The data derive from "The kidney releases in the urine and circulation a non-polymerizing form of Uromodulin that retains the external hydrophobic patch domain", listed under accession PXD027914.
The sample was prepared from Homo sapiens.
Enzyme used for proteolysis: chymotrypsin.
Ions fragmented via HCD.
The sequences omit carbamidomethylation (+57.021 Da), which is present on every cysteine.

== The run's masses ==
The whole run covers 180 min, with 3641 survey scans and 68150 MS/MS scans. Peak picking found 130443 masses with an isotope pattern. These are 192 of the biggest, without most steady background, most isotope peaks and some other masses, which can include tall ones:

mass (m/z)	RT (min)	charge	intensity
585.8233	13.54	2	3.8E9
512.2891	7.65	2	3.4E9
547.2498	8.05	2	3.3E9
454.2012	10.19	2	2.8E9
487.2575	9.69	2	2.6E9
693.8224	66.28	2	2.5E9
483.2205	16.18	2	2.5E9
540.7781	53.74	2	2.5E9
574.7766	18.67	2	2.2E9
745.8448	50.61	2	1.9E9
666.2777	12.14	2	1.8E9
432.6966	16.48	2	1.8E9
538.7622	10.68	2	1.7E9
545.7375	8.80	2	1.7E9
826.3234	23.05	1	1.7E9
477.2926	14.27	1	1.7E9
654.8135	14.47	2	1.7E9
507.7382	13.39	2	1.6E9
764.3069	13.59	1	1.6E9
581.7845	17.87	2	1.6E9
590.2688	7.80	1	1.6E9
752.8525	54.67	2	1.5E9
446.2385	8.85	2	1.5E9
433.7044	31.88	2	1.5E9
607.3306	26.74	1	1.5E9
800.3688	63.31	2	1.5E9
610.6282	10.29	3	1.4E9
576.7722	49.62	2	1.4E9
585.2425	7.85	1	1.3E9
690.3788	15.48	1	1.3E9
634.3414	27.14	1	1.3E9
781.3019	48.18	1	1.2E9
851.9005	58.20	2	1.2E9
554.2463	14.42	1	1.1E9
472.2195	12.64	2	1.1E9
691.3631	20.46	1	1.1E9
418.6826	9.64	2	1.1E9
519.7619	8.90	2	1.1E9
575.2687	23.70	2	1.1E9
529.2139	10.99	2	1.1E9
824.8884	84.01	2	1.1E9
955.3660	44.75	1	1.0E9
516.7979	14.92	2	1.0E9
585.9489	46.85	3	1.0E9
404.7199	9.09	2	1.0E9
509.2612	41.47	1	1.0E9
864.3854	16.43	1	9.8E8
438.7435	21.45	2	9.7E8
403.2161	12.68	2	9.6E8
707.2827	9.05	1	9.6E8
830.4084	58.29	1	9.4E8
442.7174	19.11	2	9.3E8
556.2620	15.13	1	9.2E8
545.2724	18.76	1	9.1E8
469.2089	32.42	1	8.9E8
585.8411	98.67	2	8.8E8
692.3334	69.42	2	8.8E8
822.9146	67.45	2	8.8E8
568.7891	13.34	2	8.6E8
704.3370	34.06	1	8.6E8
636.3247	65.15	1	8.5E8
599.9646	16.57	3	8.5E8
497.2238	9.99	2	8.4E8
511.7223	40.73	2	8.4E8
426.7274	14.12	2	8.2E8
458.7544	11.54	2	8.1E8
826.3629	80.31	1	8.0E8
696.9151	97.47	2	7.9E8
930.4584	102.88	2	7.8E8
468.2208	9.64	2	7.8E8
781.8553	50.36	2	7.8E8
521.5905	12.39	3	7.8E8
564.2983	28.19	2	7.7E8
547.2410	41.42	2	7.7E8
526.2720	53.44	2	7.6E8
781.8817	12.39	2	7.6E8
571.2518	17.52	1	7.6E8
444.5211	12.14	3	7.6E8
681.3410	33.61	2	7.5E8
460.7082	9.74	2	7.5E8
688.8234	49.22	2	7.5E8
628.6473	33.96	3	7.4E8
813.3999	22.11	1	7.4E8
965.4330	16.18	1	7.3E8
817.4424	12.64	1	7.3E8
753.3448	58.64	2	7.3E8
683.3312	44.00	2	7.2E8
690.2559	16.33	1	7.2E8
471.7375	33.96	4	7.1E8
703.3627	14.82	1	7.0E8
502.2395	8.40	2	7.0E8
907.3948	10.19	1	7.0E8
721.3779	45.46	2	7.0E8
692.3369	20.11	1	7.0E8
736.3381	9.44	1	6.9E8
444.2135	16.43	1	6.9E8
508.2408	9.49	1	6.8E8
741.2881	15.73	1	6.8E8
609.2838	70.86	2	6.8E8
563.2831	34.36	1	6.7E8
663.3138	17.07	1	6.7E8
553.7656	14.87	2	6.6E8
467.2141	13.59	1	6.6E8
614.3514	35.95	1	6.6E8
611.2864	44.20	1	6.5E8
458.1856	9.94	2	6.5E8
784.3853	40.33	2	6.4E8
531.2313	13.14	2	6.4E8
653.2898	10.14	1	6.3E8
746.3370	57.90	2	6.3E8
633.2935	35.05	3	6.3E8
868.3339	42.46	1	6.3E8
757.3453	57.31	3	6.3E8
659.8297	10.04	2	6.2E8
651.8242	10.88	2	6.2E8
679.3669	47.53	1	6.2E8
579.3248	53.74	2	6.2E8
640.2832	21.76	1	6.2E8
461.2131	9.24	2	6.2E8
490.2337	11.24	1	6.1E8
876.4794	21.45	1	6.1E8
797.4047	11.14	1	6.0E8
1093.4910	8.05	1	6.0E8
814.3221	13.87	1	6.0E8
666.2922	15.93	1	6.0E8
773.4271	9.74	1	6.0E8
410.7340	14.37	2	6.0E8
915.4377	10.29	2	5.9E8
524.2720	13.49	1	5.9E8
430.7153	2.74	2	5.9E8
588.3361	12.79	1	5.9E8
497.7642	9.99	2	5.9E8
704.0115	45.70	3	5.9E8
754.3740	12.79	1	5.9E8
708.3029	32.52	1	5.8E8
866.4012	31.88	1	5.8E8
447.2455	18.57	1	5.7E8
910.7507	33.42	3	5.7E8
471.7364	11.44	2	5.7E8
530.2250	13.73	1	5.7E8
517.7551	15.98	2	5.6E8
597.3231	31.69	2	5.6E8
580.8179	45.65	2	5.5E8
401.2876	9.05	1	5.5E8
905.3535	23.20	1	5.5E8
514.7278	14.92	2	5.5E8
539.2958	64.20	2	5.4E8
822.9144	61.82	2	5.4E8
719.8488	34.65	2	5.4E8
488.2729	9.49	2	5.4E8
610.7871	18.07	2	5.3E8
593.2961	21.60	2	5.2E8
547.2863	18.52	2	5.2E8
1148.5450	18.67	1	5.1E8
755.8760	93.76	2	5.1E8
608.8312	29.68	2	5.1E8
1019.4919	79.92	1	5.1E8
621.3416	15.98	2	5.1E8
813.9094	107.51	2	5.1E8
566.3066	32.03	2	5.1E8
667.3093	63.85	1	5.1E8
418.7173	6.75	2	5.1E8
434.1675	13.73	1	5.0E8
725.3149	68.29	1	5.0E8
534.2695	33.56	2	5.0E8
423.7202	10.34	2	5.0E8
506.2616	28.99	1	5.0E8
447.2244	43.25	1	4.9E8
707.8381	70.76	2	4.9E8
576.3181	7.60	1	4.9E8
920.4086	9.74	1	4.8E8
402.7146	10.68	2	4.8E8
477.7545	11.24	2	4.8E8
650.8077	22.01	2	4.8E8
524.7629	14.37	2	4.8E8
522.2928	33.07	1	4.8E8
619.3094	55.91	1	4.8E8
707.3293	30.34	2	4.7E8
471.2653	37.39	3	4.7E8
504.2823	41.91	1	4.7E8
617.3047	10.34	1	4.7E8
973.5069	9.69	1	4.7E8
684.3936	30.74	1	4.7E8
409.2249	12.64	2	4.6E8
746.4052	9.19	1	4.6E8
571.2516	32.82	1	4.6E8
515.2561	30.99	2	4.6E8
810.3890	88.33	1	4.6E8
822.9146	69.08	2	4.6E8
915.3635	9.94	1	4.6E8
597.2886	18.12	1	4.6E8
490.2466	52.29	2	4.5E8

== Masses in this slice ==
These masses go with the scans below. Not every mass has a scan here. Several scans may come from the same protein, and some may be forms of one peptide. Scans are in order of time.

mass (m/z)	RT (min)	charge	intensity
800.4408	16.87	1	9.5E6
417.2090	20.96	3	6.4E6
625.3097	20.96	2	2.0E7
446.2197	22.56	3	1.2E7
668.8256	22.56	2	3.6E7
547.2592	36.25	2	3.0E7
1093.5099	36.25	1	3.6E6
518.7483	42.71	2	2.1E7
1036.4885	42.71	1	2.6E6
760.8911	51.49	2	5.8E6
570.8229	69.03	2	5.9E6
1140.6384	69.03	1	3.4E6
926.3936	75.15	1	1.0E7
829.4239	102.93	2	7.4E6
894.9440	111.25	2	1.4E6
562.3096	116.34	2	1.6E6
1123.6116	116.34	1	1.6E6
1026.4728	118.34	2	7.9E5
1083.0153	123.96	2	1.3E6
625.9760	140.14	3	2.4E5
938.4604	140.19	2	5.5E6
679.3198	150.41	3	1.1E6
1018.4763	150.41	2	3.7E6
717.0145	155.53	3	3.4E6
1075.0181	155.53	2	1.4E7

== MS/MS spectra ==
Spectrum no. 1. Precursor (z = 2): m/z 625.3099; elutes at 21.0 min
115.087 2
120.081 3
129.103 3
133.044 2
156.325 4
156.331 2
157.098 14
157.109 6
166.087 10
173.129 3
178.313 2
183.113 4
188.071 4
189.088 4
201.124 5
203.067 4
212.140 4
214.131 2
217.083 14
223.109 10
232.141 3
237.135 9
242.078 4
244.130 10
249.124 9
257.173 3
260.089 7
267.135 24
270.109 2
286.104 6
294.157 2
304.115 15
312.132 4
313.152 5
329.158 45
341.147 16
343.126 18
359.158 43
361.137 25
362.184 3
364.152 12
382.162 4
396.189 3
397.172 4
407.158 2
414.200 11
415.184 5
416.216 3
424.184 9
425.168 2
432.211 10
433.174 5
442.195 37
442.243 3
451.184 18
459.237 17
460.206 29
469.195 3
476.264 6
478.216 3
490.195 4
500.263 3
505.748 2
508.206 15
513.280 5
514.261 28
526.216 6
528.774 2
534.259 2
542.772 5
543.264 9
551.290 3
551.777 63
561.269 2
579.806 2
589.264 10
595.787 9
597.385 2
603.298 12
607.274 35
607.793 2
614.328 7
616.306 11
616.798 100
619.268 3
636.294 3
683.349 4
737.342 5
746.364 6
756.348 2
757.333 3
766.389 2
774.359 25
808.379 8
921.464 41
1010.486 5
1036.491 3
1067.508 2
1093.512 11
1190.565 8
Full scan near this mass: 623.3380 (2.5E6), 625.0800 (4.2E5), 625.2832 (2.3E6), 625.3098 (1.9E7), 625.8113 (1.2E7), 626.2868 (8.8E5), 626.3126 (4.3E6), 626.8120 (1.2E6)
Annotation:
y_1+ 166.087
y_2+ 223.109
y_4+ 476.264
y_5+ 636.294
y_6+ 737.342
y_7+ 808.379
y_8+ 921.464
y_9+ 1036.491
y_10+ 1093.512
b_2+ 214.131
b_3+ 329.158
b_4+ 442.243
b_5+ 513.280
b_6+ 614.328
b_7+ 774.359
b_9++ 514.261
b_10++ 542.772
y_3-NH3+ 362.184
y_4-NH3+ 459.237
y_5-NH3+ 619.268
b_3-NH3+ 312.132
b_7-H2O+ 756.348
b_7-NH3+ 757.333
b_9-NH3+ 1010.486
b_9-NH3++ 505.748
b_10-NH3+ 1067.508
b_10-NH3++ 534.259
a_7+ 746.364
parent-H2O++ 616.306
parent-NH3++ 616.798
Imm-F 120.081
Imm-C(cam) 133.044
Candidates, best first: {"RGDLATCPRGF": 0.99}
Protein: Resistin (RETN, Q9HD89)

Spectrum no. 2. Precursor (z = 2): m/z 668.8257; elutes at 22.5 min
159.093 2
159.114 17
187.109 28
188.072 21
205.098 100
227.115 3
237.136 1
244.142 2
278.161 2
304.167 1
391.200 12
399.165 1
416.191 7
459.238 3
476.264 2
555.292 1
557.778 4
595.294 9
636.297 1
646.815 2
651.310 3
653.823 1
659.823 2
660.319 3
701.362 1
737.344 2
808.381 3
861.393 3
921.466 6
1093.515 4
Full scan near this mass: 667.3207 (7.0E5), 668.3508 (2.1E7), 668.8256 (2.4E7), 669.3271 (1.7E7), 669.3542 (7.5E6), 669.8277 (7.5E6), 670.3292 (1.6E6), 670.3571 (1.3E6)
Against scan 1, the neutral mass is about 87.03 Da heavier. The peaks in common include scan 1's y_4+, y_5+, y_6+, y_7+, y_8+ and y_10+. Shifted by that mass, divided by the ion's charge: that scan's b_3+ to 416.191 (b_4+ here), b_6+ to 701.362 (b_7+ here), b_7+ to 861.393 (b_8+ here), b_9++ to 557.778 (b_10++ here).
Annotation:
y_4+ 476.264
y_5+ 636.297
y_6+ 737.344
y_7+ 808.381
y_8+ 921.466
y_10+ 1093.515
b_2+ 244.142
b_4+ 416.191
b_7+ 701.362
b_8+ 861.393
b_10++ 557.778
y_2-H2O+ 205.098
y_4-NH3+ 459.238
b_2-NH3+ 227.115
b_4-NH3+ 399.165
parent-H2O++ 659.823
parent-NH3++ 660.319
Candidates, best first: {"SRGDLATCPRGF": 0.99}
Protein: Resistin (RETN, Q9HD89)

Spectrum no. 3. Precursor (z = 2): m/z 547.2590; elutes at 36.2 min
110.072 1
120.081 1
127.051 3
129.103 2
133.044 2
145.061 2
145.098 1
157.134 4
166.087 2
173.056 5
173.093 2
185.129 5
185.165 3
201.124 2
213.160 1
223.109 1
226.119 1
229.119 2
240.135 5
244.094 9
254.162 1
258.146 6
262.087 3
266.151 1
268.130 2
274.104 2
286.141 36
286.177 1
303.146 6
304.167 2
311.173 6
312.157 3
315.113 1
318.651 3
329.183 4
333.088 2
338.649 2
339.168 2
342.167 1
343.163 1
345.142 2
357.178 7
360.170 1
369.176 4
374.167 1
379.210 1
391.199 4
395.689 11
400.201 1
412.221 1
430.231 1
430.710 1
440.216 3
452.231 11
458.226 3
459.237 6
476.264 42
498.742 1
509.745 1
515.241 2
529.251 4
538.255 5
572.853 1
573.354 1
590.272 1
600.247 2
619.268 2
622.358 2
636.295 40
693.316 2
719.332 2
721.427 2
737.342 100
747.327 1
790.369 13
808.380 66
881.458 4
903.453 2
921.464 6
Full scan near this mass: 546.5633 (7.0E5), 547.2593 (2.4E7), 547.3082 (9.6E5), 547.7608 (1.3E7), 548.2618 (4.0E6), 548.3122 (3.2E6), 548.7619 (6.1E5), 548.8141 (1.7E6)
Compared with scan 1, this peptide measures about 156.10 Da lighter. The peaks in common include that scan's y_1+, y_2+, y_4+, y_5+, y_6+, y_7+ and y_8+. Moved by the same mass: that scan's b_3+ to 173.056 (b_2+ here), b_4+ to 286.141 (b_3+ here), b_5+ to 357.178 (b_4+ here), b_6+ to 458.226 (b_5+ here).
Annotation:
y_1+ 166.087
y_2+ 223.109
y_3+ 379.210
y_4+ 476.264
y_5+ 636.295
y_5++ 318.651
y_6+ 737.342
y_6++ 369.176
y_7+ 808.380
y_8+ 921.464
b_2+ 173.056
b_3+ 286.141
b_4+ 357.178
b_5+ 458.226
y_4-NH3+ 459.237
y_5-NH3+ 619.268
y_6-H2O+ 719.332
y_6-H2O++ 360.170
y_7-H2O+ 790.369
y_7-H2O++ 395.689
y_8-H2O+ 903.453
y_8-H2O++ 452.231
y_9-H2O++ 509.745
b_3-H2O+ 268.130
b_4-H2O+ 339.168
b_5-H2O+ 440.216
b_6-H2O+ 600.247
a_2+ 145.061
a_3+ 258.146
a_4+ 329.183
a_5+ 430.231
parent-H2O++ 538.255
int AT-CO 145.098
int LA-CO 157.134
int AT 173.093
int LA 185.129
int DL-CO 201.124
int DL 229.119
int PR 254.162
int TC 262.087
int LAT 286.177
int TCPR 515.241
Imm-F 120.081
Imm-C(cam) 133.044
Candidates, best first: {"GDLATCPRGF": 0.99}
Protein: Resistin (RETN, Q9HD89)

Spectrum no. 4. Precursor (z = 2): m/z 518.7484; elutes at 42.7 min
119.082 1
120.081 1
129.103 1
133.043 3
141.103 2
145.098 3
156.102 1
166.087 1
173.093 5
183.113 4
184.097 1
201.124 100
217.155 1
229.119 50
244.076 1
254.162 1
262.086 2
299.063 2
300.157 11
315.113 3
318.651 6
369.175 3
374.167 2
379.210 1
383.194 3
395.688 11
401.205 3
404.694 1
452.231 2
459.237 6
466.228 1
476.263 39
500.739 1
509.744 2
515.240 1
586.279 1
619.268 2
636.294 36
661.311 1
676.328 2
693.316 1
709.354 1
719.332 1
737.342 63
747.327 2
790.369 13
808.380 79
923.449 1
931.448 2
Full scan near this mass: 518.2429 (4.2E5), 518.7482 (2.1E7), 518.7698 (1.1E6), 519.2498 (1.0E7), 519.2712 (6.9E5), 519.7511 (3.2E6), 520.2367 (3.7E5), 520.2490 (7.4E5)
Relative to scan 3, this peptide measures about 57.02 Da lighter. Recurring here: scan 3's y_1+, y_3+, y_4+, y_5+, y_5++, y_6+, y_6++ and y_7+. Moved by the same mass: that scan's b_3+ to 229.119 (b_2+ here), b_4+ to 300.157 (b_3+ here), b_5+ to 401.205 (b_4+ here).
Annotation:
y_1+ 166.087
y_3+ 379.210
y_4+ 476.263
y_5+ 636.294
y_5++ 318.651
y_6+ 737.342
y_6++ 369.175
y_7+ 808.380
y_7++ 404.694
b_2+ 229.119
b_3+ 300.157
b_4+ 401.205
y_4-NH3+ 459.237
y_5-NH3+ 619.268
y_6-H2O+ 719.332
y_7-H2O+ 790.369
y_7-H2O++ 395.688
y_8-H2O++ 452.231
b_4-H2O+ 383.194
a_2+ 201.124
parent-H2O++ 509.744
int AT-CO 145.098
int AT 173.093
int TC-H2O 244.076
int PR 254.162
int TC 262.086
int TCPR 515.240
Imm-F 120.081
Imm-C(cam) 133.043
Candidates, best first: {"DLATCPRGF": 0.99}
Protein: Resistin (RETN, Q9HD89)

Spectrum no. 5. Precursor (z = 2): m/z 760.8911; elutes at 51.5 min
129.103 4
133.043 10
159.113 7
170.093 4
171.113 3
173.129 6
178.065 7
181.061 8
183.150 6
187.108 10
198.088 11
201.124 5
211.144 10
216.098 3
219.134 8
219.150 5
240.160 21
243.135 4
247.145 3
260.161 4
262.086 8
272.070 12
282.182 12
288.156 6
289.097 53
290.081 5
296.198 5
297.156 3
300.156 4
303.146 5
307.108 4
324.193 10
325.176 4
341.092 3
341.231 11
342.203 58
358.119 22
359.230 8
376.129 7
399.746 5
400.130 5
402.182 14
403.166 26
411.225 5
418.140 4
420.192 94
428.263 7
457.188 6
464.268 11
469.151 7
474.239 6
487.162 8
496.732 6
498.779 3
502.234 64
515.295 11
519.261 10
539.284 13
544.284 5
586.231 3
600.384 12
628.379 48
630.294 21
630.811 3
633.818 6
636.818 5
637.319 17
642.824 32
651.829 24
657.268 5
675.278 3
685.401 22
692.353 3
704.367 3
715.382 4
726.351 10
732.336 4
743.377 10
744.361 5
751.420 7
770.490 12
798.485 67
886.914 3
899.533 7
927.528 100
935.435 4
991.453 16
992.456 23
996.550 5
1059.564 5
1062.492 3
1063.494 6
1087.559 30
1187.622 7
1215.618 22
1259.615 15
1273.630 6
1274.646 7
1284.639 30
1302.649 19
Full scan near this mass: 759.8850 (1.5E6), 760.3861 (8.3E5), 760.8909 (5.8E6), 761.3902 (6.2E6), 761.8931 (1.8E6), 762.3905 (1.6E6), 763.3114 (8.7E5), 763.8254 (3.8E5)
Annotation:
y_2+ 219.134
b_3+ 341.231
b_4+ 428.263
b_5+ 515.295
b_6+ 628.379
b_7+ 685.401
b_8+ 798.485
b_8++ 399.746
b_9+ 927.528
b_9++ 464.268
b_10+ 1087.559
b_10++ 544.284
b_11+ 1215.618
b_12+ 1302.649
b_12++ 651.829
y_2-H2O+ 201.124
y_3-H2O+ 288.156
b_12-H2O+ 1284.639
b_12-H2O++ 642.824
b_13-H2O++ 692.353
a_6+ 600.384
a_8+ 770.490
a_9+ 899.533
a_10+ 1059.564
a_11+ 1187.622
int GLE 300.156
int CQS-H2O 358.119
int CQS 376.129
int ECQ-H2O 400.130
int LEC 403.166
int ECQ 418.140
Imm-C(cam) 133.043
Candidates, best first: {"RAISSIGLECQSVT": 0.99}
Protein: Resistin (RETN, Q9HD89)

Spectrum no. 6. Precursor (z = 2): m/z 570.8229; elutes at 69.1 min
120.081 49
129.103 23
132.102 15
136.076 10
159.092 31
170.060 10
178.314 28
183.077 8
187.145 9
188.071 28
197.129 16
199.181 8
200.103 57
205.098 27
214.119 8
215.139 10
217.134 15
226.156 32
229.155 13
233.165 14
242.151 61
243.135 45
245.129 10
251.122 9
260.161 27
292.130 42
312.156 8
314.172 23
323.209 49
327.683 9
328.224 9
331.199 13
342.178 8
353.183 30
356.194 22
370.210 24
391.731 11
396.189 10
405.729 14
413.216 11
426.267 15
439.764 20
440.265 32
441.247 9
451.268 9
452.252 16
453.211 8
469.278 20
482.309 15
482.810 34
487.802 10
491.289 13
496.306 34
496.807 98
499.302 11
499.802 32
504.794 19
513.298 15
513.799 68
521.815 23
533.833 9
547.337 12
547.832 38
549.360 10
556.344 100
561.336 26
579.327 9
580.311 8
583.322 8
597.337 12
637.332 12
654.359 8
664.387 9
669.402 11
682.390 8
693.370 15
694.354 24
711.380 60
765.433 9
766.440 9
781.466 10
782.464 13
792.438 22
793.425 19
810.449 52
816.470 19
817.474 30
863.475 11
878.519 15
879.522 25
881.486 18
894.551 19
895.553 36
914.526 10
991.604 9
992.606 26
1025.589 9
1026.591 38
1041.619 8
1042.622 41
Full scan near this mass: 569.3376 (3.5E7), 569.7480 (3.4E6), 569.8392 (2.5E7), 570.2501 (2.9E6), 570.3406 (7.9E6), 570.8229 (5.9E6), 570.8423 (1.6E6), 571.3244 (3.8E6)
Annotation:
y_1+ 132.102
y_2+ 260.161
y_3+ 331.199
b_2+ 242.151
b_3+ 370.210
b_4+ 469.278
b_5+ 597.337
b_6+ 654.359
b_7+ 711.380
b_8+ 810.449
b_9+ 881.486
y_2-NH3+ 243.135
y_3-NH3+ 314.172
b_3-NH3+ 353.183
b_4-H2O+ 451.268
b_4-NH3+ 452.252
b_5-H2O+ 579.327
b_5-NH3+ 580.311
b_6-NH3+ 637.332
b_7-H2O+ 693.370
b_7-NH3+ 694.354
b_8-H2O+ 792.438
b_8-NH3+ 793.425
b_9-H2O+ 863.475
int GGV 214.119
int VQGG 342.178
int QVQ 356.194
int QVQG 413.216
Candidates, best first: {"QLQVQGGVAQL": 0.99}
Protein: Secreted and transmembrane protein 1 (SECTM1, Q8WVN6)

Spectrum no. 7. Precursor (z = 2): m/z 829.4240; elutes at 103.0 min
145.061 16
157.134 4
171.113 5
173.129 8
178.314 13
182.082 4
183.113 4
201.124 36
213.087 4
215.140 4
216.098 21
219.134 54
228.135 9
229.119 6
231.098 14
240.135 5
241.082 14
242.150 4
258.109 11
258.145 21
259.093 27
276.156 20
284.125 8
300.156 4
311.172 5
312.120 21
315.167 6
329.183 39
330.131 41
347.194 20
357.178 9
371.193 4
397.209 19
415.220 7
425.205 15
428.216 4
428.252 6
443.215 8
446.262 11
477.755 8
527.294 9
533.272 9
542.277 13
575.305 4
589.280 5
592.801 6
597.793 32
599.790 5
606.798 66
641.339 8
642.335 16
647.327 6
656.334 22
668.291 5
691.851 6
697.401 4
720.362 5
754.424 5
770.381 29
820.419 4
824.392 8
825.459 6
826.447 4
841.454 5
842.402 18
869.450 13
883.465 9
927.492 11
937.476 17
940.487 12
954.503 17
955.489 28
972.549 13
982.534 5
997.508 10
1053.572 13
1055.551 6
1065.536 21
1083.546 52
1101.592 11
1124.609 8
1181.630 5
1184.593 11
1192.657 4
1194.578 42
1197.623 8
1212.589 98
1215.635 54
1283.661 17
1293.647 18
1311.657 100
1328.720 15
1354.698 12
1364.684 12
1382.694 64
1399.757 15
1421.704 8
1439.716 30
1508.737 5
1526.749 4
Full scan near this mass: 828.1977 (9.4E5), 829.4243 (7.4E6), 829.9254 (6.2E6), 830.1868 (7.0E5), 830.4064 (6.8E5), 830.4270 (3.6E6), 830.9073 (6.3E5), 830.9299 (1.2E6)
Annotation:
y_2+ 219.134
y_3+ 276.156
y_4+ 347.194
y_5+ 446.262
y_6+ 575.305
y_9+ 972.549
y_10+ 1101.592
y_11+ 1215.635
y_12+ 1328.720
y_13+ 1399.757
b_2+ 259.093
b_3+ 330.131
b_4+ 443.215
b_7+ 842.402
b_8+ 955.489
b_9+ 1083.546
b_9++ 542.277
b_10+ 1212.589
b_10++ 606.798
b_11+ 1311.657
b_11++ 656.334
b_12+ 1382.694
b_12++ 691.851
b_13+ 1439.716
b_13++ 720.362
b_14+ 1526.749
y_2-H2O+ 201.124
y_3-H2O+ 258.145
y_4-H2O+ 329.183
y_5-H2O+ 428.252
y_11-H2O+ 1197.623
b_2-H2O+ 241.082
b_3-H2O+ 312.120
b_4-H2O+ 425.205
b_6-H2O+ 668.291
b_7-H2O+ 824.392
b_8-H2O+ 937.476
b_9-H2O+ 1065.536
b_9-H2O++ 533.272
b_10-H2O+ 1194.578
b_10-H2O++ 597.793
b_11-H2O+ 1293.647
b_11-H2O++ 647.327
b_12-H2O+ 1364.684
b_13-H2O+ 1421.704
b_14-H2O+ 1508.737
a_2+ 231.098
a_4+ 415.220
a_8+ 927.492
a_9+ 1055.551
a_10+ 1184.593
a_11+ 1283.661
a_12+ 1354.698
parent-H2O++ 820.419
int GS 145.061
int VA 171.113
int AGS 216.098
int IN 228.135
int EV 229.119
int IQ 242.150
int QE 258.109
int EVA 300.156
int VAGS 315.167
int INE 357.178
int IQE 371.193
int EAIN 428.216
int ERIQ 527.294
Candidates, best first: {"EEAINERIQEVAGSL": 0.99}
Protein: Resistin (RETN, Q9HD89)

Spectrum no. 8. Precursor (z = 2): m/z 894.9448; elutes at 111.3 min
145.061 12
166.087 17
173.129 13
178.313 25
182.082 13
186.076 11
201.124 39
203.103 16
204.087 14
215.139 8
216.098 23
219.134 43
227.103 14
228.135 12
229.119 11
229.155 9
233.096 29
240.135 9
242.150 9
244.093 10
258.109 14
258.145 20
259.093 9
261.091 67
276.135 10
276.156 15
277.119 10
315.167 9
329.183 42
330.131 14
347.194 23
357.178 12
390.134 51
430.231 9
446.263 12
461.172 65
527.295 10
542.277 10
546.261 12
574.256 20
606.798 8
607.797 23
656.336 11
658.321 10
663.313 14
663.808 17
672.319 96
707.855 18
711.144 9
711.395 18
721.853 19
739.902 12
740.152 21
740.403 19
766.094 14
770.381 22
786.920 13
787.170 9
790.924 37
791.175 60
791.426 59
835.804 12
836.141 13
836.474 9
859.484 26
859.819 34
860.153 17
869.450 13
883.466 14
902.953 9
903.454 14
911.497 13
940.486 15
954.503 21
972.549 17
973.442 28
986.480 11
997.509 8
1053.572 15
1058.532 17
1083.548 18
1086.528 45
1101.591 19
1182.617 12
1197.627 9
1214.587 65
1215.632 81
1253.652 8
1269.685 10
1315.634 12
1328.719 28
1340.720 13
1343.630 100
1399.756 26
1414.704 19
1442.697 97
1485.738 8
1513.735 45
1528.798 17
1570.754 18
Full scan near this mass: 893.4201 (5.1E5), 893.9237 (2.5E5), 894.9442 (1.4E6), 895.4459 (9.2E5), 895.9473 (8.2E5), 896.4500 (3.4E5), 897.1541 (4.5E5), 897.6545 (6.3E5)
Relative to scan 7, the neutral mass is about 131.04 Da heavier. The peaks in common include scan 7's y_3+, y_4+, y_5+, y_9+, y_10+, y_11+, y_12+ and y_13+. Shifted by that mass: scan 7's b_2+ to 390.134 (b_3+ here), b_3+ to 461.172 (b_4+ here), b_4+ to 574.256 (b_5+ here), b_7+ to 973.442 (b_8+ here), b_8+ to 1086.528 (b_9+ here).
Annotation:
y_2+ 219.134
y_3+ 276.156
y_4+ 347.194
y_5+ 446.263
y_9+ 972.549
y_10+ 1101.591
y_11+ 1215.632
y_12+ 1328.719
y_13+ 1399.756
y_14+ 1528.798
b_2+ 261.091
b_3+ 390.134
b_4+ 461.172
b_5+ 574.256
b_8+ 973.442
b_9+ 1086.528
b_10+ 1214.587
b_10++ 607.797
b_11+ 1343.630
b_11++ 672.319
b_12+ 1442.697
b_12++ 721.853
b_13+ 1513.735
b_14+ 1570.754
y_2-H2O+ 201.124
y_3-H2O+ 258.145
y_4-H2O+ 329.183
y_11-H2O+ 1197.627
b_11-H2O++ 663.313
b_11-NH3++ 663.808
a_2+ 233.096
a_5+ 546.261
a_9+ 1058.532
a_11+ 1315.634
a_12+ 1414.704
a_13+ 1485.738
int GS 145.061
int AGS 216.098
int IN 228.135
int EV 229.119
int IQ 242.150
int NE 244.093
int QE 258.109
int EE 259.093
int VAGS 315.167
int EEA 330.131
int INE 357.178
int ERIQ 527.295
Candidates, best first: {"MEEAINERIQEVAGSL": 0.99}
Protein: Resistin (RETN, Q9HD89)

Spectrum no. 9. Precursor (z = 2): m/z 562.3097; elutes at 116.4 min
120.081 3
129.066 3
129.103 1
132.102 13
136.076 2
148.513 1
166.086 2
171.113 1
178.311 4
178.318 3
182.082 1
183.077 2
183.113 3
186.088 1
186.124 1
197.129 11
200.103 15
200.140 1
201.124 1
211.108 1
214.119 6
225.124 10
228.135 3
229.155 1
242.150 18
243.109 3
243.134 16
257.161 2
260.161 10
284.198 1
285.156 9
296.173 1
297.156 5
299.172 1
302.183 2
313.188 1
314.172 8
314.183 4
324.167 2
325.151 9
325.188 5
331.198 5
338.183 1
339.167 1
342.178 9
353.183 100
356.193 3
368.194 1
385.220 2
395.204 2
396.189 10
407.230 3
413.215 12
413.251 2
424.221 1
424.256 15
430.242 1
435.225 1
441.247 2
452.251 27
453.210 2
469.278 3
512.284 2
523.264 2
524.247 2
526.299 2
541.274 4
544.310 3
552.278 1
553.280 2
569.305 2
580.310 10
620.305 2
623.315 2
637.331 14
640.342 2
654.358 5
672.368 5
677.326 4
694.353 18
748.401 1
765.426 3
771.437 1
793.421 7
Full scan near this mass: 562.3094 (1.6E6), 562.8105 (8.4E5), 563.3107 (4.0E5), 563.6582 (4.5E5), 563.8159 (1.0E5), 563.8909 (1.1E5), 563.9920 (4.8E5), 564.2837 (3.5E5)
Relative to scan 6, this peptide measures about 17.03 Da lighter. Recurring here: that scan's y_1+, y_2+ and y_3+. Shifted by that mass: scan 6's b_2+ to 225.124, b_3+ to 353.183, b_4+ to 452.251, b_5+ to 580.310, b_6+ to 637.331.
Annotation:
y_1+ 132.102
y_2+ 260.161
y_3+ 331.198
y_6+ 544.310
y_7+ 672.368
y_8+ 771.437
b_2+ 225.124
b_3+ 353.183
b_4+ 452.251
b_5+ 580.310
b_6+ 637.331
b_7+ 694.353
b_8+ 793.421
y_2-H2O+ 242.150
y_2-NH3+ 243.134
y_3-H2O+ 313.188
y_3-NH3+ 314.172
b_4-NH3+ 435.225
b_6-NH3+ 620.305
b_7-NH3+ 677.326
a_2+ 197.129
a_3+ 325.188
a_4+ 424.256
a_8+ 765.426
int VA 171.113
int QG 186.088
int AQ 200.103
int QV-CO 200.140
int GGV 214.119
int QV 228.135
int QGG 243.109
int VQG 285.156
int VAQ 299.172
int VQGG 342.178
int QVQ 356.193
int QVQG 413.215
int LQVQ 469.278
Candidates, best first: {"[Gln->pyro-Glu]-QLQVQGGVAQL": 0.99}
Protein: Secreted and transmembrane protein 1 (SECTM1, Q8WVN6)

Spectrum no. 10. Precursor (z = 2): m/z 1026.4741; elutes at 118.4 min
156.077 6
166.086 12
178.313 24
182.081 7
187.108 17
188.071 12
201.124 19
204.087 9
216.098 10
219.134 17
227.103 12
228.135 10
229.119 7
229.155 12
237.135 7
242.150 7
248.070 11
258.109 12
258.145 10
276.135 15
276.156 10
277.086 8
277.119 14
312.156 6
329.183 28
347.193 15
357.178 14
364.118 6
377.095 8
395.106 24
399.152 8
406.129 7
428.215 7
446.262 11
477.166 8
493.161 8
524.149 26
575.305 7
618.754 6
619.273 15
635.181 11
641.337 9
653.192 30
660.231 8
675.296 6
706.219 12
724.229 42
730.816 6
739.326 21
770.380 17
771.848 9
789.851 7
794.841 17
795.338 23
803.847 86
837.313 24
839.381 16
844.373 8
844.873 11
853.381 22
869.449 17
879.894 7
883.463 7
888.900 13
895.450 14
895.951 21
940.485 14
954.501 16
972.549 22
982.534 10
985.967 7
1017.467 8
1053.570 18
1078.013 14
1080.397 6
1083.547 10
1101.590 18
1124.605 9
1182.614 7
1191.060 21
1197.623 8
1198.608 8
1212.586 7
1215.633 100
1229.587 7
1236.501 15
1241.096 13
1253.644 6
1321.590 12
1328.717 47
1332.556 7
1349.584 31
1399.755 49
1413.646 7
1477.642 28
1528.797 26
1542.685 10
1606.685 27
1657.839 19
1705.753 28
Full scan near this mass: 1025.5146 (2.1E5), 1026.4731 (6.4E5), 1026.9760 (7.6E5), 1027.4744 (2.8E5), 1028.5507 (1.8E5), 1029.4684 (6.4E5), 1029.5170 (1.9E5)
Compared with scan 8, the neutral mass is about 263.06 Da heavier. Recurring here: that scan's y_4+, y_5+, y_9+, y_10+, y_11+, y_12+, y_13+ and y_14+. Shifted by that mass: that scan's b_2+ to 524.149 (b_4+ here), b_3+ to 653.192 (b_5+ here), b_4+ to 724.229 (b_6+ here), b_5+ to 837.313 (b_7+ here), b_8+ to 1236.501 (b_10+ here).
Annotation:
y_2+ 219.134
y_3+ 276.156
y_4+ 347.193
y_5+ 446.262
y_6+ 575.305
y_9+ 972.549
y_10+ 1101.590
y_11+ 1215.633
y_12+ 1328.717
y_13+ 1399.755
y_14+ 1528.797
y_15+ 1657.839
b_2+ 248.070
b_3+ 395.106
b_4+ 524.149
b_5+ 653.192
b_6+ 724.229
b_7+ 837.313
b_9+ 1080.397
b_10+ 1236.501
b_10++ 618.754
b_11+ 1349.584
b_11++ 675.296
b_12+ 1477.642
b_12++ 739.326
b_13+ 1606.685
b_13++ 803.847
b_14+ 1705.753
b_14++ 853.381
b_15++ 888.900
y_2-H2O+ 201.124
y_3-H2O+ 258.145
y_4-H2O+ 329.183
y_11-H2O+ 1197.623
y_11-NH3+ 1198.608
b_3-H2O+ 377.095
b_5-H2O+ 635.181
b_6-CH4SO+ 660.231
b_6-H2O+ 706.219
b_11-NH3+ 1332.556
b_12-CH4SO+ 1413.646
b_12-NH3++ 730.816
b_13-CH4SO+ 1542.685
b_13-H2O++ 794.841
b_13-NH3++ 795.338
b_14-H2O++ 844.373
b_14-NH3++ 844.873
b_15-H2O++ 879.894
a_11+ 1321.590
parent-H2O++ 1017.467
int AGS 216.098
int IN 228.135
int EV 229.119
int IQ 242.150
int QE 258.109
int M[Oxidation]E 277.086
int INE 357.178
int SM[Oxidation]E 364.118
int M[Oxidation]EE 406.129
int EAIN 428.215
int M[Oxidation]EEA 477.166
int SM[Oxidation]EE 493.161
Candidates, best first: {"CSM[Oxidation]EEAINERIQEVAGSL": 0.99}
Protein: Resistin (RETN, Q9HD89)

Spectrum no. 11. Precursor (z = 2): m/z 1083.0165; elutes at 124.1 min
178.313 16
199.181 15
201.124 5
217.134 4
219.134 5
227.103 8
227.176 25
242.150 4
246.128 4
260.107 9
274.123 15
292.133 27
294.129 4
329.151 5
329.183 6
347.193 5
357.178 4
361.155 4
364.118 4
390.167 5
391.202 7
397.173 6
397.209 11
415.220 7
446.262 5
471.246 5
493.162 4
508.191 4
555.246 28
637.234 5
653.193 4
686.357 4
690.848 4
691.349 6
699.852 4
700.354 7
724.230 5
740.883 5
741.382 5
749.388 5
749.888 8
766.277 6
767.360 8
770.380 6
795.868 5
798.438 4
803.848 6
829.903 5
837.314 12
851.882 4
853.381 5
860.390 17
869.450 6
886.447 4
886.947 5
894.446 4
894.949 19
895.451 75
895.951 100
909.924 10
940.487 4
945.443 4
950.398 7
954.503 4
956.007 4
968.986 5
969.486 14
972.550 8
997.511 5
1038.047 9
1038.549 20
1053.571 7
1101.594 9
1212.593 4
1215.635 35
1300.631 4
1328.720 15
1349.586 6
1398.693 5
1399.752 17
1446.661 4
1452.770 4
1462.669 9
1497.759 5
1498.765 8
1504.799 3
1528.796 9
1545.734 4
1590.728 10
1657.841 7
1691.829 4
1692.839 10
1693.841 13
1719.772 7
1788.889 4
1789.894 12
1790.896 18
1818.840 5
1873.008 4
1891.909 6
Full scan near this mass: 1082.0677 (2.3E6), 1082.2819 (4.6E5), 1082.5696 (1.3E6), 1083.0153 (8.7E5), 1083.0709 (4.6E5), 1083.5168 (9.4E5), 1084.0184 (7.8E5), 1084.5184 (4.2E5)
Against scan 10, this peptide measures about 113.08 Da heavier. Recurring here: scan 10's y_5+, y_9+, y_10+, y_11+, y_12+, y_13+, y_14+ and y_15+. Shifted by that mass: that scan's b_2+ to 361.155 (b_3+ here), b_3+ to 508.191 (b_4+ here), b_4+ to 637.234 (b_5+ here), b_5+ to 766.277 (b_6+ here), b_6+ to 837.314 (b_7+ here).
Annotation:
y_2+ 219.134
y_4+ 347.193
y_5+ 446.262
y_9+ 972.550
y_10+ 1101.594
y_11+ 1215.635
y_12+ 1328.720
y_13+ 1399.752
y_14+ 1528.796
y_15+ 1657.841
y_17+ 1891.909
b_2+ 274.123
b_3+ 361.155
b_4+ 508.191
b_5+ 637.234
b_6+ 766.277
b_7+ 837.314
b_8+ 950.398
b_11+ 1349.586
b_12+ 1462.669
b_13+ 1590.728
b_13++ 795.868
b_14+ 1719.772
b_14++ 860.390
b_15+ 1818.840
b_15++ 909.924
b_16++ 945.443
y_2-H2O+ 201.124
y_4-H2O+ 329.183
y_8-H2O+ 798.438
b_14-NH3++ 851.882
a_2+ 246.128
int INE 357.178
int SM[Oxidation]E 364.118
int SM[Oxidation]EE 493.162
Candidates, best first: {"LCSM[Oxidation]EEAINERIQEVAGSL": 0.99}
Protein: Resistin (RETN, Q9HD89)

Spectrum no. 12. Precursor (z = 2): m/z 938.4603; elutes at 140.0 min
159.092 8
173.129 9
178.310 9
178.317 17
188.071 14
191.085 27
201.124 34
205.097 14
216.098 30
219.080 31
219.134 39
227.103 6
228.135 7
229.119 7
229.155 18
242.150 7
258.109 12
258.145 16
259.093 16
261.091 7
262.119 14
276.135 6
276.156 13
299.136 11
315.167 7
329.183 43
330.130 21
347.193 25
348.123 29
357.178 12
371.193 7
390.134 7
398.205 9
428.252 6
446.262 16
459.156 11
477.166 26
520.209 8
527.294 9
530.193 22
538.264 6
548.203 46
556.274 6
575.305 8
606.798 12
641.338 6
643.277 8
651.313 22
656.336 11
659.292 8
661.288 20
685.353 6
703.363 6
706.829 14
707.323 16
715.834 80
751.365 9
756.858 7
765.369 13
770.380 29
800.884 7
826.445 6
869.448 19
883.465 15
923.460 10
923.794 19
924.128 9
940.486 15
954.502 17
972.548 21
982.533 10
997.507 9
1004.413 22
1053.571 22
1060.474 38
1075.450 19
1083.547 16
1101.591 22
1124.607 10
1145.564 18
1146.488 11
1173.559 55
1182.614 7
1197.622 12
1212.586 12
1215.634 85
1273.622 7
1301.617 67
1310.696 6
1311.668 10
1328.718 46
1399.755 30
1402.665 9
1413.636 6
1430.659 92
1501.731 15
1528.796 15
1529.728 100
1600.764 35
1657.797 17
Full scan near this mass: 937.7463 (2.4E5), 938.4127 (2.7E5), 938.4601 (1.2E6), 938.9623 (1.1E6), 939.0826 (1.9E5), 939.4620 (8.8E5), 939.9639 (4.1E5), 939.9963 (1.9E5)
Against scan 8, this peptide measures about 87.03 Da heavier. The peaks in common include scan 8's y_4+, y_5+, y_9+, y_10+, y_11+, y_12+, y_13+ and y_14+. Shifted by that mass: scan 8's b_2+ to 348.123 (b_3+ here), b_3+ to 477.166 (b_4+ here), b_4+ to 548.203 (b_5+ here), b_5+ to 661.288 (b_6+ here), b_8+ to 1060.474 (b_9+ here).
Annotation:
y_2+ 219.134
y_3+ 276.156
y_4+ 347.193
y_5+ 446.262
y_6+ 575.305
y_7+ 703.363
y_9+ 972.548
y_10+ 1101.591
y_11+ 1215.634
y_12+ 1328.718
y_13+ 1399.755
y_14+ 1528.796
b_2+ 219.080
b_3+ 348.123
b_4+ 477.166
b_5+ 548.203
b_6+ 661.288
b_9+ 1060.474
b_10+ 1173.559
b_11+ 1301.617
b_11++ 651.313
b_12+ 1430.659
b_12++ 715.834
b_13+ 1529.728
b_13++ 765.369
b_14+ 1600.764
b_14++ 800.884
b_15+ 1657.797
y_2-H2O+ 201.124
y_3-H2O+ 258.145
y_4-H2O+ 329.183
y_5-H2O+ 428.252
y_7-H2O+ 685.353
y_11-H2O+ 1197.622
b_4-H2O+ 459.156
b_5-H2O+ 530.193
b_6-H2O+ 643.277
b_12-NH3+ 1413.636
b_12-H2O++ 706.829
b_12-NH3++ 707.323
b_13-NH3++ 756.858
a_2+ 191.085
a_5+ 520.209
a_10+ 1145.564
a_11+ 1273.622
a_12+ 1402.665
a_13+ 1501.731
int AGS 216.098
int IN 228.135
int EV 229.119
int IQ 242.150
int QE 258.109
int EE 259.093
int ME 261.091
int VAGS 315.167
int EEA 330.130
int INE 357.178
int IQE 371.193
int MEE 390.134
int ERIQ 527.294
Candidates, best first: {"SMEEAINERIQEVAGSL": 0.99}
Protein: Resistin (RETN, Q9HD89)

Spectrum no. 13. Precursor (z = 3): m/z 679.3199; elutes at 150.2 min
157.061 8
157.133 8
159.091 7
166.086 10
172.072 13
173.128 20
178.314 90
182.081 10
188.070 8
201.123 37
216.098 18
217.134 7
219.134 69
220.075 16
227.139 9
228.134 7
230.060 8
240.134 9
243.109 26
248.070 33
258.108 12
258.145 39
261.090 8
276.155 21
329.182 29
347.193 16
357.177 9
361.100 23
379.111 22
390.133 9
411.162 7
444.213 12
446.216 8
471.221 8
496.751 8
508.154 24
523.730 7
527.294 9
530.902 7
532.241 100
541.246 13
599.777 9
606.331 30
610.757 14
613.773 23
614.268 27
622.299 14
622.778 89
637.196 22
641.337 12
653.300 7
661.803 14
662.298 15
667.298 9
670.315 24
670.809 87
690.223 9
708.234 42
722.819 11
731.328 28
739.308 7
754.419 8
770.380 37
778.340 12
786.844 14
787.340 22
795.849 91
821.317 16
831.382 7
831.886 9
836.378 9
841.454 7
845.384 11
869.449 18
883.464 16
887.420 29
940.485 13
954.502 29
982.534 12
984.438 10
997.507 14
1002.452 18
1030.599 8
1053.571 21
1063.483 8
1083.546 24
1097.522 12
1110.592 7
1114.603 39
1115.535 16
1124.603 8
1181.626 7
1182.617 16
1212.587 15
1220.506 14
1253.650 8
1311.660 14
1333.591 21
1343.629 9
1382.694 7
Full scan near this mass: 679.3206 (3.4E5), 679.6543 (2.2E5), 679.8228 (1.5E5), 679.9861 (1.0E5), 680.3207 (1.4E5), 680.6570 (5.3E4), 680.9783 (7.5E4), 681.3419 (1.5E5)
Against scan 10, this peptide measures about 16.00 Da lighter. Recurring here: that scan's b_2+, y_2+, y_3+ and y_4+. Moved by the same mass: that scan's b_3+ to 379.111, b_4+ to 508.154, b_5+ to 637.196, b_6+ to 708.234, b_7+ to 821.317.
Annotation:
y_2+ 219.134
y_3+ 276.155
y_4+ 347.193
b_2+ 248.070
b_3+ 379.111
b_4+ 508.154
b_5+ 637.196
b_6+ 708.234
b_7+ 821.317
b_10+ 1220.506
b_10++ 610.757
b_11+ 1333.591
b_11++ 667.298
b_12++ 731.328
b_13++ 795.849
b_14++ 845.384
y_2-H2O+ 201.123
y_3-H2O+ 258.145
y_4-H2O+ 329.182
b_2-H2O+ 230.060
b_3-H2O+ 361.100
b_6-H2O+ 690.223
b_12-NH3++ 722.819
b_13-H2O++ 786.844
b_13-NH3++ 787.340
b_14-H2O++ 836.378
a_2+ 220.075
int AGS 216.098
int VAG 228.134
int INE 357.177
int MEE 390.133
int ERIQ 527.294
Candidates, best first: {"CSMEEAINERIQEVAGSL": 0.99}
Protein: Resistin (RETN, Q9HD89)

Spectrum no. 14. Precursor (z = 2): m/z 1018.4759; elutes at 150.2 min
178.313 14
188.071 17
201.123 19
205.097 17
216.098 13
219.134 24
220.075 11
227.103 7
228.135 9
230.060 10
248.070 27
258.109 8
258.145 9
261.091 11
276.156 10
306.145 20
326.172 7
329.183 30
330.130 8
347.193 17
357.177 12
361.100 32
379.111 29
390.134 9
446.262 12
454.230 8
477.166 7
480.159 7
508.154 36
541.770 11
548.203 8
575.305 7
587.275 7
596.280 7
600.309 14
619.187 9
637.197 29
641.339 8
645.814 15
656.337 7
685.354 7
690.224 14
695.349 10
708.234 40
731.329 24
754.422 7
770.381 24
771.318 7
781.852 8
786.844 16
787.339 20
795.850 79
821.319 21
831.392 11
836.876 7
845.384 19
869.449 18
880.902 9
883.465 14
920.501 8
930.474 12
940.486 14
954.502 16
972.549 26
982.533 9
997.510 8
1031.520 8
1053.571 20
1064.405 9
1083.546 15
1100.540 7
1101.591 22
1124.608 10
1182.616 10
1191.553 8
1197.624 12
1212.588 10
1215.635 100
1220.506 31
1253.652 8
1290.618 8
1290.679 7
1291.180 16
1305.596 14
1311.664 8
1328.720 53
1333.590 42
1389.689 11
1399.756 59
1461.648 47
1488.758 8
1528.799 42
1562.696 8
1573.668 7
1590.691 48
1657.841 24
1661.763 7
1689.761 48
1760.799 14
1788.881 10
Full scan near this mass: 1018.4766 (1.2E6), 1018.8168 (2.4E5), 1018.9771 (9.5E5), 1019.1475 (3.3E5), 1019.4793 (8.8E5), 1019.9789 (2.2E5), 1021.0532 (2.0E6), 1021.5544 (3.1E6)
The same neutral mass as scan 13, in a different charge state and at about the same time. Shared peaks include that scan's b_10+, b_11+, b_12++, b_13++, b_14++, y_2+, y_3+ and y_4+.
Annotation:
y_2+ 219.134
y_3+ 276.156
y_4+ 347.193
y_5+ 446.262
y_6+ 575.305
y_9+ 972.549
y_10+ 1101.591
y_11+ 1215.635
y_12+ 1328.720
y_13+ 1399.756
y_14+ 1528.799
y_15+ 1657.841
y_16+ 1788.881
b_2+ 248.070
b_3+ 379.111
b_4+ 508.154
b_5+ 637.197
b_6+ 708.234
b_7+ 821.319
b_9+ 1064.405
b_10+ 1220.506
b_11+ 1333.590
b_12+ 1461.648
b_12++ 731.329
b_13+ 1590.691
b_13++ 795.850
b_14+ 1689.761
b_14++ 845.384
b_15+ 1760.799
b_15++ 880.902
y_2-H2O+ 201.123
y_3-H2O+ 258.145
y_4-H2O+ 329.183
y_7-H2O+ 685.354
y_11-H2O+ 1197.624
b_2-H2O+ 230.060
b_3-H2O+ 361.100
b_5-H2O+ 619.187
b_6-H2O+ 690.224
b_13-NH3+ 1573.668
b_13-H2O++ 786.844
b_13-NH3++ 787.339
b_14-NH3++ 836.876
a_2+ 220.075
a_4+ 480.159
a_11+ 1305.596
a_13+ 1562.696
a_14+ 1661.763
int AGS 216.098
int IN 228.135
int QE 258.109
int ME 261.091
int EEA 330.130
int INE 357.177
int MEE 390.134
int SMEE 477.166
Candidates, best first: {"CSMEEAINERIQEVAGSL": 0.99}
Protein: Resistin (RETN, Q9HD89)

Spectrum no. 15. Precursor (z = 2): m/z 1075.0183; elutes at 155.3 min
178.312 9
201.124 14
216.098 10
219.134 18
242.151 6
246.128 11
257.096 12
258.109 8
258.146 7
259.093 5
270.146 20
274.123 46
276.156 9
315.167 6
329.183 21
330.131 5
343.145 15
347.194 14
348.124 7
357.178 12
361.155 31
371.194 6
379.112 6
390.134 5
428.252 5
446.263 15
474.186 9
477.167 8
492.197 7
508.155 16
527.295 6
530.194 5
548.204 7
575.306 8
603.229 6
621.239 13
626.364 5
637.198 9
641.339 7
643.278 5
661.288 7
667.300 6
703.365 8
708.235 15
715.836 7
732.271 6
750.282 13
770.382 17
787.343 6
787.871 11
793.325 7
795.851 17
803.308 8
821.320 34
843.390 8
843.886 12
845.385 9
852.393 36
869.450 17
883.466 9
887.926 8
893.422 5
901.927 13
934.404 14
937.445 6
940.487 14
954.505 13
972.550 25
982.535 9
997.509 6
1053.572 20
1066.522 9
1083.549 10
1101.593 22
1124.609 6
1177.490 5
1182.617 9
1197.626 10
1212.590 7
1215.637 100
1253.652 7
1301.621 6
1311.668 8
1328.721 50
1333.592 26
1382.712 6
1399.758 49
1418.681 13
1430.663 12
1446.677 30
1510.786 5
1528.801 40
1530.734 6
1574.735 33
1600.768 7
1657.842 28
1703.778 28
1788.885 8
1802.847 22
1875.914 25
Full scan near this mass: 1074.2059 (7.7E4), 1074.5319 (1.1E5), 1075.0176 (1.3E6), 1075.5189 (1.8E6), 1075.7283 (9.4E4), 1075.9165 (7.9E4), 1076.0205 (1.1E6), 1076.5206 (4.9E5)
Compared with scan 11, this peptide measures about 16.00 Da lighter. Shared peaks include scan 11's y_5+, y_9+, y_10+, y_11+, y_12+, y_13+, y_14+ and y_15+. Shifted by that mass: that scan's b_4+ to 492.197, b_5+ to 621.239, b_6+ to 750.282, b_7+ to 821.320, b_8+ to 934.404.
Annotation:
y_2+ 219.134
y_3+ 276.156
y_4+ 347.194
y_5+ 446.263
y_6+ 575.306
y_7+ 703.365
y_9+ 972.550
y_10+ 1101.593
y_11+ 1215.637
y_12+ 1328.721
y_13+ 1399.758
y_14+ 1528.801
y_15+ 1657.842
y_16+ 1788.885
y_17+ 1875.914
b_2+ 274.123
b_3+ 361.155
b_4+ 492.197
b_5+ 621.239
b_6+ 750.282
b_7+ 821.320
b_8+ 934.404
b_10+ 1177.490
b_11+ 1333.592
b_11++ 667.300
b_12+ 1446.677
b_13+ 1574.735
b_13++ 787.871
b_14+ 1703.778
b_14++ 852.393
b_15+ 1802.847
b_15++ 901.927
b_16++ 937.445
y_2-H2O+ 201.124
y_3-H2O+ 258.146
y_4-H2O+ 329.183
y_5-H2O+ 428.252
y_11-H2O+ 1197.626
y_14-H2O+ 1510.786
b_3-H2O+ 343.145
b_4-H2O+ 474.186
b_5-H2O+ 603.229
b_6-H2O+ 732.271
b_7-H2O+ 803.308
b_14-H2O++ 843.390
b_14-NH3++ 843.886
b_15-NH3++ 893.422
a_2+ 246.128
a_7+ 793.325
a_12+ 1418.681
int AGS 216.098
int IQ 242.151
int QE 258.109
int EE 259.093
int VAGS 315.167
int EEA 330.131
int SME 348.124
int INE 357.178
int IQE 371.194
int CSM 379.112
int MEE 390.134
int SMEE 477.167
int CSME 508.155
int ERIQ 527.295
Candidates, best first: {"LCSMEEAINERIQEVAGSL": 0.99}
Protein: Resistin (RETN, Q9HD89)

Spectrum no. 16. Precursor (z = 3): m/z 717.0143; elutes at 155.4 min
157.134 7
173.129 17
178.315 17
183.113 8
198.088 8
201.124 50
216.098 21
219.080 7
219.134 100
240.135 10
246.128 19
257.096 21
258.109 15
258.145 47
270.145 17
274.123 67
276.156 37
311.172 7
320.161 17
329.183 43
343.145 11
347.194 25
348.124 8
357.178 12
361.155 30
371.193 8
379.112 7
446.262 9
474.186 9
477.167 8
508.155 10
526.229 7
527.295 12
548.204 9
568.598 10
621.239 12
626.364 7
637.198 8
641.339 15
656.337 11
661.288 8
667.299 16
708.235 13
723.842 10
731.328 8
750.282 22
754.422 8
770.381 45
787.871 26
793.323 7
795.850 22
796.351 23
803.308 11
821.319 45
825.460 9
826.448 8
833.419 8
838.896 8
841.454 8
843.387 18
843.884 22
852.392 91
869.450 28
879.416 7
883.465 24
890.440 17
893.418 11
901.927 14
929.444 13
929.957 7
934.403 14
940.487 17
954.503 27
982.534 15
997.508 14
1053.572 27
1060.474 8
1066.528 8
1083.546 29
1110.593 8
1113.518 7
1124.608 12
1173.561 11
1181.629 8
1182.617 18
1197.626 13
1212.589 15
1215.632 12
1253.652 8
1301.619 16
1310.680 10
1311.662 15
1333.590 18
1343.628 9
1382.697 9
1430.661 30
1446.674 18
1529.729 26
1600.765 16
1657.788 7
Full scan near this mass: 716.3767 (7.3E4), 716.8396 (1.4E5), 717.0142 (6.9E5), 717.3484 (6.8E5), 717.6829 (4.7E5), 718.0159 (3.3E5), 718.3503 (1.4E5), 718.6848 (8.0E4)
The same neutral mass as scan 15, in a different charge state and at about the same time. Recurring here: that scan's b_13++, b_14++, b_15++, y_2+, y_3+, y_4+, y_5+ and y_11+.
Annotation:
y_2+ 219.134
y_3+ 276.156
y_4+ 347.194
y_5+ 446.262
y_11+ 1215.632
b_2+ 274.123
b_3+ 361.155
b_5+ 621.239
b_6+ 750.282
b_7+ 821.319
b_8+ 934.403
b_11+ 1333.590
b_11++ 667.299
b_12+ 1446.674
b_12++ 723.842
b_13++ 787.871
b_14++ 852.392
b_15++ 901.927
y_2-H2O+ 201.124
y_3-H2O+ 258.145
y_4-H2O+ 329.183
y_11-H2O+ 1197.626
y_17-NH3++ 929.957
b_3-H2O+ 343.145
b_4-H2O+ 474.186
b_7-H2O+ 803.308
b_14-H2O++ 843.387
b_14-NH3++ 843.884
b_15-NH3++ 893.418
a_2+ 246.128
a_7+ 793.323
int AGS-H2O 198.088
int AGS 216.098
int SM 219.080
int QE 258.109
int SME 348.124
int INE 357.178
int IQE 371.193
int CSM 379.112
int SMEE 477.167
int CSME 508.155
int ERIQ 527.295
Candidates, best first: {"LCSMEEAINERIQEVAGSL": 0.99}
Protein: Resistin (RETN, Q9HD89)

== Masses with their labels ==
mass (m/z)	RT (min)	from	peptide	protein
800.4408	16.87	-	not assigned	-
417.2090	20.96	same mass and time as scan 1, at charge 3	RGDLATCPRGF	RETN
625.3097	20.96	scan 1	RGDLATCPRGF	RETN
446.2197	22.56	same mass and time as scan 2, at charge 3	SRGDLATCPRGF	RETN
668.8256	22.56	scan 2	SRGDLATCPRGF	RETN
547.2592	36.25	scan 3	GDLATCPRGF	RETN
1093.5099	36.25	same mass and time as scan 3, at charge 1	GDLATCPRGF	RETN
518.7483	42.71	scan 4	DLATCPRGF	RETN
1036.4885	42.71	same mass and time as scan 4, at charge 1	DLATCPRGF	RETN
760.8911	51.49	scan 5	RAISSIGLECQSVT	RETN
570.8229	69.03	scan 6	QLQVQGGVAQL	SECTM1
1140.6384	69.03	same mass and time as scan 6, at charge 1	QLQVQGGVAQL	SECTM1
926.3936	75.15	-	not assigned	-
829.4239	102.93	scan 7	EEAINERIQEVAGSL	RETN
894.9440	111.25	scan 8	MEEAINERIQEVAGSL	RETN
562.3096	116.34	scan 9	[Gln->pyro-Glu]-QLQVQGGVAQL	SECTM1
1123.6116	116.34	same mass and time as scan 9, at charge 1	[Gln->pyro-Glu]-QLQVQGGVAQL	SECTM1
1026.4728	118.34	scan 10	CSM[Oxidation]EEAINERIQEVAGSL	RETN
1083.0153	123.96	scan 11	LCSM[Oxidation]EEAINERIQEVAGSL	RETN
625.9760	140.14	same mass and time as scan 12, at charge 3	SMEEAINERIQEVAGSL	RETN
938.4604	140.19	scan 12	SMEEAINERIQEVAGSL	RETN
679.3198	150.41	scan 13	CSMEEAINERIQEVAGSL	RETN
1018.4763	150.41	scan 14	CSMEEAINERIQEVAGSL	RETN
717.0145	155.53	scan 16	LCSMEEAINERIQEVAGSL	RETN
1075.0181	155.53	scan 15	LCSMEEAINERIQEVAGSL	RETN

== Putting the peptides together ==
- Scans 1, 2, 3, 4, 5, 7, 8, 10, 11, 12, 13, 14, 15 and 16: 10 peptides of Resistin (RETN, Q9HD89). These scans cover residues 21-39 and 42-67 of its 108 residues.